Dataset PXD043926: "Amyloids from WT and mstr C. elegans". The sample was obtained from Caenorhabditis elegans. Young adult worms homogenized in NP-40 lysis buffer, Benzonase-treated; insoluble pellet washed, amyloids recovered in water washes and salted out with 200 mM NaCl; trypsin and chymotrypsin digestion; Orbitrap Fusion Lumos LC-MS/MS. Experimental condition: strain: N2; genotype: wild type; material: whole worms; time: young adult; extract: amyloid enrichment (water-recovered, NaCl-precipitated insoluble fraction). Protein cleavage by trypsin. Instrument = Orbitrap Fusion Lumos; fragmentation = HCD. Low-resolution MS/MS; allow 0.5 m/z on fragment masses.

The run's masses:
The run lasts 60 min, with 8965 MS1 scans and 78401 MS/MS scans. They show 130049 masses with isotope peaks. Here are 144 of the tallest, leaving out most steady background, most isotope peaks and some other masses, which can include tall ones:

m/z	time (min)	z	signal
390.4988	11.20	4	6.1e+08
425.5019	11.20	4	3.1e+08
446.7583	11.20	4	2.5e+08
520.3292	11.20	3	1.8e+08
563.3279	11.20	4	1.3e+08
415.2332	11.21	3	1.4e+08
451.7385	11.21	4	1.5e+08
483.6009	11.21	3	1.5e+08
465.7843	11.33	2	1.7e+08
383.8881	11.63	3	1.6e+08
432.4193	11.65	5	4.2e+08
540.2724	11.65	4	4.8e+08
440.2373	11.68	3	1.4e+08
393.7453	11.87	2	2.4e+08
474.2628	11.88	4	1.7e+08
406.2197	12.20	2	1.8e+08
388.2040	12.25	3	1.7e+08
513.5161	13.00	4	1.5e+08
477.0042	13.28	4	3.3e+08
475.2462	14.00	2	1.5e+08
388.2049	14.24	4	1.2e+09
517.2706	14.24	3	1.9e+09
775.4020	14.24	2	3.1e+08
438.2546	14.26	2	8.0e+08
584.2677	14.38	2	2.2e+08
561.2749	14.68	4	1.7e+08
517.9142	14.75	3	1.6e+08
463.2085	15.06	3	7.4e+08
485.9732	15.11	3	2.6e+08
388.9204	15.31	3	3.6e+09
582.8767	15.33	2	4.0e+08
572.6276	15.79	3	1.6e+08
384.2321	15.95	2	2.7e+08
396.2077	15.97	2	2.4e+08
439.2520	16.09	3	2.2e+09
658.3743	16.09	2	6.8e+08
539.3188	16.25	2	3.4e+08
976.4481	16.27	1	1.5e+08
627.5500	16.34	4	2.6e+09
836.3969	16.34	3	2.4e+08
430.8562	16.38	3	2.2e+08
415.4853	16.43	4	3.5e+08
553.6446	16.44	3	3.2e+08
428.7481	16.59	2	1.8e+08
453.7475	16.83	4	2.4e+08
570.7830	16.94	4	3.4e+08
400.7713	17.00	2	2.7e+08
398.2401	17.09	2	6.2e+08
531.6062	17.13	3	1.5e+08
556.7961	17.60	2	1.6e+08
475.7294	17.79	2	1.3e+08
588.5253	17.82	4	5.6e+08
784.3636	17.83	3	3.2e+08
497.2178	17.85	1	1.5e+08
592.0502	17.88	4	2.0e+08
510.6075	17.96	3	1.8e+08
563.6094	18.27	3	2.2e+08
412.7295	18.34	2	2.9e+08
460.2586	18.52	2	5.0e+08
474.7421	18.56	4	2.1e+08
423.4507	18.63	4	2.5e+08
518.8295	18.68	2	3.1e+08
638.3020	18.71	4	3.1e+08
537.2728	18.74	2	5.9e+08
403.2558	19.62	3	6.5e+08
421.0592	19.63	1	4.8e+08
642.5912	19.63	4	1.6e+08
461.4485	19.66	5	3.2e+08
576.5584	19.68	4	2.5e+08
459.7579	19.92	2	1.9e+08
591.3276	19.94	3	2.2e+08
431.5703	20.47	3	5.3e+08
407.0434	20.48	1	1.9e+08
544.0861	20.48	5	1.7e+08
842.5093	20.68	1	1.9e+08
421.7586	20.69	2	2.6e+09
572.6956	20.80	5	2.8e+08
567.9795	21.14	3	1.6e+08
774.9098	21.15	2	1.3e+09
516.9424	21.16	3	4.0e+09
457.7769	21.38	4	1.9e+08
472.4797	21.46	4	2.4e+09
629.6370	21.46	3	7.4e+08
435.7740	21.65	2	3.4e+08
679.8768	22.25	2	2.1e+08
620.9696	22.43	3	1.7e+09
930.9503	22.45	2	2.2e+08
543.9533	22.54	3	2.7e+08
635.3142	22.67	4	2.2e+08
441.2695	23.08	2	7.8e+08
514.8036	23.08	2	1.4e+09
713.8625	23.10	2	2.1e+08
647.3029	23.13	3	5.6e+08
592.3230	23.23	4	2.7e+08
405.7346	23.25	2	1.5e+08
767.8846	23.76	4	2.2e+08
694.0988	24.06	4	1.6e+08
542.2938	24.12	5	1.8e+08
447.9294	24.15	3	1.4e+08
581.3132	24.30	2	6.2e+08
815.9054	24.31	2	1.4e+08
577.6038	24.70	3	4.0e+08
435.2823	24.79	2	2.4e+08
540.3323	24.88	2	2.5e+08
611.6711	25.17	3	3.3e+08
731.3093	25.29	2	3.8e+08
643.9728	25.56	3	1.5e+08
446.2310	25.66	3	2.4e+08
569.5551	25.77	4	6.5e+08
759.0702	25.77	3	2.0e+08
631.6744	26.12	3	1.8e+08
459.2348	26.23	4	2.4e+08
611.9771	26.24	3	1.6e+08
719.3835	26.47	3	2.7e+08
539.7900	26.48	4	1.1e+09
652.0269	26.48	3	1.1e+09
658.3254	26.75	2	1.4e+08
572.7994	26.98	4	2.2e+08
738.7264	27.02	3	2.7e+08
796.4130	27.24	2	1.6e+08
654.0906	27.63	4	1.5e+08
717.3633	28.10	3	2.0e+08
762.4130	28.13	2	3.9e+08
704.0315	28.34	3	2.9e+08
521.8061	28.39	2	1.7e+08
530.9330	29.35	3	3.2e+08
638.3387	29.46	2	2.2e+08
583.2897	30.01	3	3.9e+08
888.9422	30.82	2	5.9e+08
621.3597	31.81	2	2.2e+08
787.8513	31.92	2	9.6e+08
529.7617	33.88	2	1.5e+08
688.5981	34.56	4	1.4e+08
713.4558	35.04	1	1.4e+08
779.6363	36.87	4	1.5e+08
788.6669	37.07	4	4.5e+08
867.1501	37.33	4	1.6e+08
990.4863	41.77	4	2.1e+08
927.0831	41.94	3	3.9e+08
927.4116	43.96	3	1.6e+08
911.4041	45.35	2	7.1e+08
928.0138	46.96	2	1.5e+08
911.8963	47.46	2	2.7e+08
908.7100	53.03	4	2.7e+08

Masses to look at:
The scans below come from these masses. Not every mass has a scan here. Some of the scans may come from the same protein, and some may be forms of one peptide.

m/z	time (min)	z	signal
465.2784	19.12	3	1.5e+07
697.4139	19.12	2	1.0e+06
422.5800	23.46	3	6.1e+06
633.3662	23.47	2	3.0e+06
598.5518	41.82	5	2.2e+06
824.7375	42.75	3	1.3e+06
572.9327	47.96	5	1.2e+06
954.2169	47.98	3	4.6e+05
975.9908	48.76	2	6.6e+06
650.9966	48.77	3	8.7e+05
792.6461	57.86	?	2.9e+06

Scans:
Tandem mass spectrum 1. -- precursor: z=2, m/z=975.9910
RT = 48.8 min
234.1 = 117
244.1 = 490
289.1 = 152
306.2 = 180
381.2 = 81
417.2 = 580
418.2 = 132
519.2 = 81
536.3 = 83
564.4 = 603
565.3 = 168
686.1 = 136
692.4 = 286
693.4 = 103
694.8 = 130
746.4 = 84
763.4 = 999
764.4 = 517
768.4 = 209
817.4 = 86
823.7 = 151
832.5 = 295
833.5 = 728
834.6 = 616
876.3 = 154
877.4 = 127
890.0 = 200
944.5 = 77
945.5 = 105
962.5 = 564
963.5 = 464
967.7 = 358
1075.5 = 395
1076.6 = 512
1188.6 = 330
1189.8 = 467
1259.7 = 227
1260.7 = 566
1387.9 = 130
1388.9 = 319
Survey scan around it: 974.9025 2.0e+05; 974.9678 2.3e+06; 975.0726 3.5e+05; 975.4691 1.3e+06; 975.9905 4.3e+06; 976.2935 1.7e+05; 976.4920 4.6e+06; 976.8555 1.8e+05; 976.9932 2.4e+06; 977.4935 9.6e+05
Rank 1: (+42.01)-MDQFQALIEPARQFSK (99%)
Assignments:
- 234.1: y2
- 289.1: b2
- 381.2: y3
- 417.2: b3
- 418.2: b3 13C
- 536.3: a4
- 564.4: b4
- 565.3: b4 13C
- 692.4: b5
- 693.4: b5 13C
- 694.8: y12++
- 746.4: b6-NH3
- 763.4: b6
- 764.4: b6 13C
- 768.4: y13++
- 833.5: y7
- 876.3: b7
- 944.5: y8-H2O
- 945.5: y8-NH3
- 962.5: y8
- 1075.5: y9
- 1188.6: y10
- 1259.7: y11
- 1387.9: y12

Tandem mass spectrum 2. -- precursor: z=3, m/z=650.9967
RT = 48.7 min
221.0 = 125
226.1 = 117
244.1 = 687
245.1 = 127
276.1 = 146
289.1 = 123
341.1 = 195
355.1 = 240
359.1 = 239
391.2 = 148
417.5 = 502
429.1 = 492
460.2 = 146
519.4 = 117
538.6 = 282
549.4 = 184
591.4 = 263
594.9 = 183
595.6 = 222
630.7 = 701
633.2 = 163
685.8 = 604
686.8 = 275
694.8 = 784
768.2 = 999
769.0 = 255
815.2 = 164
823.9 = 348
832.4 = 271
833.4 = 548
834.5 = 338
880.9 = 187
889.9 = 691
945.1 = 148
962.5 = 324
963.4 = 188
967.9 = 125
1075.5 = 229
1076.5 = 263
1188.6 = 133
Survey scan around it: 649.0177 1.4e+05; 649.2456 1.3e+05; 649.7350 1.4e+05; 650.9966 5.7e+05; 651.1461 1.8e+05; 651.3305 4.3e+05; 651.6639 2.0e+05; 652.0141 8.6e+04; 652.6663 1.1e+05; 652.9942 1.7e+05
The same neutral mass as scan 1, in a different charge state and at about the same time. Recurring here: that scan's b2, y7, y8, y9, y10, y12++ and y13++.
Rank 1: (+42.01)-MDQFQALIEPARQFSK (99%)
Assignments:
- 289.1: b2
- 417.5: y7++
- 538.6: y9++
- 594.9: y10++
- 630.7: y11++
- 694.8: y12++
- 768.2: y13++
- 832.4: y14++
- 833.4: y7
- 834.5: y7 13C
- 889.9: y15++
- 962.5: y8
- 963.4: y8 13C
- 1075.5: y9
- 1188.6: y10

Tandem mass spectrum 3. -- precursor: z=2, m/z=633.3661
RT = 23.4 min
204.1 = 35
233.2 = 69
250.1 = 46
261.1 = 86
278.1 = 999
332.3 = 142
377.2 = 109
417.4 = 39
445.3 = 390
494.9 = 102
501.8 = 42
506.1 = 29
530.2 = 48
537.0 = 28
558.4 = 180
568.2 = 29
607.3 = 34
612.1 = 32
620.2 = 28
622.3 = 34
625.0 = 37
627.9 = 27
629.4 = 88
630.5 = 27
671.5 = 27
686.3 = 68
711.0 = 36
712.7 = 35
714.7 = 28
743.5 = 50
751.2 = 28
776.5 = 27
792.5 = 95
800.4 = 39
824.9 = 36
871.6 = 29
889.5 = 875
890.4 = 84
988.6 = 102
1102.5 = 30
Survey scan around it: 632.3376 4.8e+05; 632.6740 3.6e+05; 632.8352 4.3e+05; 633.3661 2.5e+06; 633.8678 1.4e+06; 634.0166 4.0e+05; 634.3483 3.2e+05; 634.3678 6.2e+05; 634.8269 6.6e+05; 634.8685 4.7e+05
Rank 1: YNVPYAIIKGK (99%)
Assignments:
- 204.1: y2
- 250.1: a2
- 261.1: b2-NH3
- 278.1: b2
- 332.3: y3
- 377.2: b3
- 445.3: y4
- 494.9: y9++
- 558.4: y5
- 629.4: y6
- 630.5: y6 13C
- 792.5: y7
- 871.6: y8-H2O
- 889.5: y8
- 890.4: y8 13C
- 988.6: y9

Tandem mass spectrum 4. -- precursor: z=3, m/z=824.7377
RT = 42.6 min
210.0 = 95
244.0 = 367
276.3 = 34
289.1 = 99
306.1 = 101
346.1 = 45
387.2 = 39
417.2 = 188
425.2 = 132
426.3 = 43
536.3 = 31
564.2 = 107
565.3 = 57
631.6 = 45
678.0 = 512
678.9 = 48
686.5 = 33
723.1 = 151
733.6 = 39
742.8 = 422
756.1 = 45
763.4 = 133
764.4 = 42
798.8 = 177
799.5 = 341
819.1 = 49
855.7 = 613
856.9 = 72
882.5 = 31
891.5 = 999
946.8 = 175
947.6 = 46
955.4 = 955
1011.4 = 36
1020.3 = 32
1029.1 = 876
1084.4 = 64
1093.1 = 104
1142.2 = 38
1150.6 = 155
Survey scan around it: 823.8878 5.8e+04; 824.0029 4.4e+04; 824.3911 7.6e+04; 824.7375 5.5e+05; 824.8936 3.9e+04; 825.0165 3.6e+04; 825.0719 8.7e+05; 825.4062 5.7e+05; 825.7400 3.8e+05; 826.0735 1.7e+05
Against scan 2, this peptide measures about 521.22 Da heavier. Shared peaks include scan 2's b2. Shifted by that mass, divided by the ion's charge: scan 2's y7++ to 678.0 (y11++ here), y9++ to 798.8 (y13++ here), y10++ to 855.7 (y14++ here), y12++ to 955.4 (y16++ here).
Rank 1: (+42.01)-MDQFQALIEPARQFSKDSYR (90%)
Assignments:
- 289.1: b2
- 417.2: b3
- 425.2: y3
- 426.3: y3 13C
- 536.3: a4
- 564.2: b4
- 678.0: y11++
- 723.1: y18-H2O+++ or y18-NH3+++
- 733.6: y12-H2O++
- 742.8: y12++
- 763.4: b6
- 764.4: b6 13C
- 798.8: y13++
- 819.1: parent-H2O+++
- 855.7: y14++
- 955.4: y16++

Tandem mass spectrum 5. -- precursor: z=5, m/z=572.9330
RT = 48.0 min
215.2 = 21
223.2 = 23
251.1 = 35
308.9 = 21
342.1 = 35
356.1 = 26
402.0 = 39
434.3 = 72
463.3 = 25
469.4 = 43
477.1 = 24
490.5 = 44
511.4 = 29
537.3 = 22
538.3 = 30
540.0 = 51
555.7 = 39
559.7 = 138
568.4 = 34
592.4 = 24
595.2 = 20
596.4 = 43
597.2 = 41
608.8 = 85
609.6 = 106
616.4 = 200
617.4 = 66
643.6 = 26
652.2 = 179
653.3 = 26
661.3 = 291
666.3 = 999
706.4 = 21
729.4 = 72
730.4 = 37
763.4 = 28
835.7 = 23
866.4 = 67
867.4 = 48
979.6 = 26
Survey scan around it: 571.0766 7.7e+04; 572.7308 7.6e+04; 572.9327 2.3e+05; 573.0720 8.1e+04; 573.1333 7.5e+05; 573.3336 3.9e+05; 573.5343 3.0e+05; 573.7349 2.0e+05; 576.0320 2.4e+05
Rank 1: RAQLVLIAHDVNPLEIVLHLPALC(+57.02)R (99%)
Assignments:
- 356.1: b3
- 469.4: b4
- 559.7: b10++
- 568.4: b5
- 596.4: y10++
- 608.8: b11++
- 616.4: y5
- 617.4: y5 13C
- 661.3: y11++
- 666.3: y17+++ or b12++
- 729.4: y6
- 730.4: y6 13C
- 866.4: y7
- 867.4: y7 13C
- 979.6: y8

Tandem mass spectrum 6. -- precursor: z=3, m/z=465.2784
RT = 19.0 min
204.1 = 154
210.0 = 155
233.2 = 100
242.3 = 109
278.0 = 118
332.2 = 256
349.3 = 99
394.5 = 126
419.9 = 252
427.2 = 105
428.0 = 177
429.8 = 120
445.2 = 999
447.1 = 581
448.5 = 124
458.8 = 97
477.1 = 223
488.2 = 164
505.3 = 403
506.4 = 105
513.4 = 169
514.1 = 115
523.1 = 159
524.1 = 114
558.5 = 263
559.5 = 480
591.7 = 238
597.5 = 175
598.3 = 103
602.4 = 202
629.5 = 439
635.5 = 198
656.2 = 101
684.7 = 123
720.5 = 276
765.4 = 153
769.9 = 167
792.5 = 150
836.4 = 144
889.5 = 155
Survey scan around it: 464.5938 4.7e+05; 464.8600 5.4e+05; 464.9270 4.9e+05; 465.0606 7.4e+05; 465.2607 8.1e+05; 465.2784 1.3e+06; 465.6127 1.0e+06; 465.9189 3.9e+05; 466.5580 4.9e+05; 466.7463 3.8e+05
Against scan 3, this peptide measures about 128.10 Da heavier. The peaks in common include that scan's y2, y3, y5, y6, y7 and y8. Moved by the same mass: scan 3's b3 to 505.3 (b4 here).
Rank 1: KYNVPYAIIKGK (99%)
Assignments:
- 204.1: y2
- 332.2: y3
- 445.2: y4 or y8++
- 488.2: b4-NH3
- 505.3: b4
- 506.4: b4 13C
- 558.5: y5
- 602.4: b5
- 629.5: y6
- 765.4: b6
- 792.5: y7
- 836.4: b7
- 889.5: y8

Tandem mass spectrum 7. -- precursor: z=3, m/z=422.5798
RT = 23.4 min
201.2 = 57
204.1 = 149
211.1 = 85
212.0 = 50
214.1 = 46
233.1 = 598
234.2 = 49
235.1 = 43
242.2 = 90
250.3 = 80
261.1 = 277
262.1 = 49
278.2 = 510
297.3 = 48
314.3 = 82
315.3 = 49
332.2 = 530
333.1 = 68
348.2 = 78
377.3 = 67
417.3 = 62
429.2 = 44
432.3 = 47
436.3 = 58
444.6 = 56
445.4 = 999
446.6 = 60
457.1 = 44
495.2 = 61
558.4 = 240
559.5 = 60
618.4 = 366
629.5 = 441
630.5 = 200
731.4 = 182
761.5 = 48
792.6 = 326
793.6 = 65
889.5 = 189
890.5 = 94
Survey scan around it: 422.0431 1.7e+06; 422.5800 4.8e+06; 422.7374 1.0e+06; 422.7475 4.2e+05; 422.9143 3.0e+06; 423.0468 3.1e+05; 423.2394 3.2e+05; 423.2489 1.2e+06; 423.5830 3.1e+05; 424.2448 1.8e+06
The same neutral mass as scan 3, at another charge and at about the same time. Recurring here: scan 3's b2, b3, y2, y3, y5, y6, y7 and y8.
Rank 1: YNVPYAIIKGK (99%)
Assignments:
- 204.1: y2
- 250.3: a2
- 261.1: b2-NH3
- 278.2: b2
- 314.3: y3-H2O
- 332.2: y3
- 377.3: b3
- 445.4: y4 or y8++
- 558.4: y5
- 559.5: y5 13C
- 629.5: y6
- 630.5: y6 13C
- 792.6: y7
- 793.6: y7 13C
- 889.5: y8
- 890.5: y8 13C

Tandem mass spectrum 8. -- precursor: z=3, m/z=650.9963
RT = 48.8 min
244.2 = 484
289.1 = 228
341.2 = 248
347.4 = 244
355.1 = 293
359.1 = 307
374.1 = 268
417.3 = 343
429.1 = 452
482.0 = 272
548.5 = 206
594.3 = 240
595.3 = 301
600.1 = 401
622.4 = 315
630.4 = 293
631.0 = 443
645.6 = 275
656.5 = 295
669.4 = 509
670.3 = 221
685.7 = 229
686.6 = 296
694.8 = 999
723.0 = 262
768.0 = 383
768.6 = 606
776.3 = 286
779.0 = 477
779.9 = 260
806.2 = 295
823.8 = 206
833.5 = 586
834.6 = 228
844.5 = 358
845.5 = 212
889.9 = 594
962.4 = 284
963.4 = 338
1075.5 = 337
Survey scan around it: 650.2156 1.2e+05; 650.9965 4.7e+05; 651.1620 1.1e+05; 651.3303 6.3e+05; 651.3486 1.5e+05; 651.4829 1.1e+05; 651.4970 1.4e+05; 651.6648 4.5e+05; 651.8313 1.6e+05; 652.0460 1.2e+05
Same neutral mass as scan 1, at another charge and at about the same time. The peaks in common include that scan's b2, y7, y8, y9, y12++ and y13++.
Rank 1: (+42.01)-MDQFQALIEPARQFSK (99%)
Assignments:
- 289.1: b2
- 417.3: y7++ or b3
- 482.0: y8++
- 595.3: y10++
- 630.4: y11++
- 694.8: y12++
- 768.0: y13++
- 833.5: y7
- 834.6: y7 13C
- 889.9: y15++
- 962.4: y8
- 1075.5: y9

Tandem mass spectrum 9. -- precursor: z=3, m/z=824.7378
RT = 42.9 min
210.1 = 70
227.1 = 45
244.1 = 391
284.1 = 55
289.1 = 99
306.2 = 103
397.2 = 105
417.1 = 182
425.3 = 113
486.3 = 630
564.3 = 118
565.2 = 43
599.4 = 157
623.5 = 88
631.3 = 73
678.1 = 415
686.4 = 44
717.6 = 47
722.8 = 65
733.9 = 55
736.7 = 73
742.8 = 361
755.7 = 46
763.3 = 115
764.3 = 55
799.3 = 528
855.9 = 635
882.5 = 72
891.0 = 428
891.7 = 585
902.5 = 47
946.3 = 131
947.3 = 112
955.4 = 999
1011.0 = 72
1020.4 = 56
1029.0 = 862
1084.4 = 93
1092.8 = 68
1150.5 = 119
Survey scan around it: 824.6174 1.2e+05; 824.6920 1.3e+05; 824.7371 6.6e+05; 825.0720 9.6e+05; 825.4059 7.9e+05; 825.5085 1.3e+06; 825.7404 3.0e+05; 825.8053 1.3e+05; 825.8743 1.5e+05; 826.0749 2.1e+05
Same precursor as scan 4 and at about the same time. The peaks in common include that scan's b3, b4, b6, y3, y11++, y12++, y14++ and y16++.
Rank 1: (+42.01)-MDQFQALIEPARQFSKDSYR (99%)
Assignments:
- 289.1: b2
- 417.1: b3
- 425.3: y3
- 564.3: b4
- 565.2: b4 13C
- 599.4: b10-H2O++
- 678.1: y11++
- 686.4: y17+++
- 742.8: y12++
- 763.3: b6
- 764.3: b6 13C
- 799.3: y13++
- 855.9: y14++
- 891.0: y15++
- 902.5: y7
- 955.4: y16++
- 1029.0: y17++
- 1092.8: y18++
- 1150.5: y19++

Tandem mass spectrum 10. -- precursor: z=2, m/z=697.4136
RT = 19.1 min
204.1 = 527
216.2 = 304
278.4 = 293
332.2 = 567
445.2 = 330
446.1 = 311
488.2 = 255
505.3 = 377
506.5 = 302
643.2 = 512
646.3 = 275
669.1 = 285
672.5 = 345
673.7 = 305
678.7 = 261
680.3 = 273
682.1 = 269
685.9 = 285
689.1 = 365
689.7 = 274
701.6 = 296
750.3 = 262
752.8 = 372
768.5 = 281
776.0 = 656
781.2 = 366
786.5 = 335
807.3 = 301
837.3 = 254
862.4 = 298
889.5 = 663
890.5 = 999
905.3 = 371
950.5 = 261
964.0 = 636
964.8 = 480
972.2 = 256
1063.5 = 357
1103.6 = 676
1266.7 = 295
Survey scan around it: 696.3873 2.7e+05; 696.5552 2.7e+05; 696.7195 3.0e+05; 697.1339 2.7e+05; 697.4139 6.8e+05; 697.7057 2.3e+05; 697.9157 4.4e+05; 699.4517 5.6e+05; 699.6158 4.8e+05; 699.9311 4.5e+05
Same neutral mass as scan 6, at another charge and at about the same time. The peaks in common include that scan's b4, y2, y3 and y8.
Rank 1: KYNVPYAIIKGK (90%)
Assignments:
- 204.1: y2
- 332.2: y3
- 445.2: y4 or y8++
- 488.2: b4-NH3
- 505.3: b4
- 889.5: y8

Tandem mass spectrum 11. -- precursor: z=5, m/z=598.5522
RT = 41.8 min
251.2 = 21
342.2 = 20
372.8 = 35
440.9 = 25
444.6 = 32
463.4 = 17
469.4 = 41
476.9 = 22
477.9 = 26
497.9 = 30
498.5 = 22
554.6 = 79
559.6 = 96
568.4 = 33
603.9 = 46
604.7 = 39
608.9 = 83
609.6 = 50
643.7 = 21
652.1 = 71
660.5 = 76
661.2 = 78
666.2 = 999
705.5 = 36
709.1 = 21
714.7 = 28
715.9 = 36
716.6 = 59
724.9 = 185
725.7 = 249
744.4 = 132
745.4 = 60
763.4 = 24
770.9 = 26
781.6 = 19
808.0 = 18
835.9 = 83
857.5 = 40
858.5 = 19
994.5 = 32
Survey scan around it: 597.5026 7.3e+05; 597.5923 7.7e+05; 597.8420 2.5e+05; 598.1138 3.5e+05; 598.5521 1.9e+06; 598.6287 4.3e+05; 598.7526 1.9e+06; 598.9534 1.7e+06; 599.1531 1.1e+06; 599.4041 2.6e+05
Relative to scan 5, the neutral mass is about 128.10 Da heavier. Recurring here: that scan's b4, b5, b10++ and b11++. Moved by the same mass, divided by the ion's charge: scan 5's y5 to 744.4 (y6 here), y6 to 857.5 (y7 here), y7 to 994.5 (y8 here), y11++ to 724.9 (y12++ here).
Rank 1: RAQLVLIAHDVNPLEIVLHLPALC(+57.02)RK (99%)
Assignments:
- 372.8: y6++
- 469.4: b4
- 497.9: y8++
- 559.6: b10++
- 568.4: b5
- 603.9: y10++
- 608.9: b11++
- 724.9: y12++
- 744.4: y6
- 745.4: y6 13C
- 770.9: b14++
- 835.9: b15++
- 857.5: y7
- 858.5: y7 13C
- 994.5: y8

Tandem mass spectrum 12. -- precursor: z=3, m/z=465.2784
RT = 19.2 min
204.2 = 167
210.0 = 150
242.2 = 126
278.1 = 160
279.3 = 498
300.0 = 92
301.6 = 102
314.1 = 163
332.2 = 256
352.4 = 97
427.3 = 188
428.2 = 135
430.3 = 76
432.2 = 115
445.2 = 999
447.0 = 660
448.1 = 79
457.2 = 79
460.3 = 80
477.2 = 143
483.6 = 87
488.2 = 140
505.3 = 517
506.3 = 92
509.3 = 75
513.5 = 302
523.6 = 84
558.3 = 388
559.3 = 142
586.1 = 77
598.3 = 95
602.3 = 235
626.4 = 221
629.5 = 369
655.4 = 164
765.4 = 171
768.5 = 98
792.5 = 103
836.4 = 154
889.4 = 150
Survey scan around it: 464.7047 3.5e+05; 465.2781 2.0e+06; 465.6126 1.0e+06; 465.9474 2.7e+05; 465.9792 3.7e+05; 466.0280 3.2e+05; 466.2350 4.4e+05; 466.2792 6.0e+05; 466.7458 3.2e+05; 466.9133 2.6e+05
The same precursor as scan 6 and at about the same time. Shared peaks include scan 6's b6, b7, y2, y3, y5, y6, y7 and y8.
Rank 1: KYNVPYAIIKGK (99%)
Assignments:
- 204.2: y2
- 301.6: b5++
- 314.1: y3-H2O
- 332.2: y3
- 427.3: y4-H2O
- 445.2: y4 or y8++
- 477.2: a4
- 488.2: b4-NH3
- 505.3: b4
- 506.3: b4 13C
- 558.3: y5
- 559.3: y5 13C
- 602.3: b5
- 629.5: y6
- 765.4: b6
- 792.5: y7
- 836.4: b7
- 889.4: y8

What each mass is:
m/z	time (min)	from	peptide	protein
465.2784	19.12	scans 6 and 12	KYNVPYAIIKGK	rpl-7A
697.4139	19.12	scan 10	KYNVPYAIIKGK	rpl-7A
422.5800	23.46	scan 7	YNVPYAIIKGK	rpl-7A
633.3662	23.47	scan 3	YNVPYAIIKGK	rpl-7A
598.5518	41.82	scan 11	RAQLVLIAHDVNPLEIVLHLPALC(+57.02)RK	rpl-7A
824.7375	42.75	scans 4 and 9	(+42.01)-MDQFQALIEPARQFSKDSYR	sec-61.G
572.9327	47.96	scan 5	RAQLVLIAHDVNPLEIVLHLPALC(+57.02)R	rpl-7A
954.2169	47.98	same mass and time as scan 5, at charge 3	RAQLVLIAHDVNPLEIVLHLPALC(+57.02)R	rpl-7A
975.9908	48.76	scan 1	(+42.01)-MDQFQALIEPARQFSK	sec-61.G
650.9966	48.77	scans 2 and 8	(+42.01)-MDQFQALIEPARQFSK	sec-61.G
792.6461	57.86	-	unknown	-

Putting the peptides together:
- Scans 1, 2, 4, 8 and 9: 2 peptides of Protein transport protein Sec61 subunit gamma (sec-61.G, Q19967). These scans cover residues 1-20 of its 68 residues.
- Scans 3, 5, 6, 7, 10, 11 and 12: 4 peptides of Large ribosomal subunit protein eL8 (rpl-7A, Q966C6). These scans cover residues 152-188 of its 265 residues.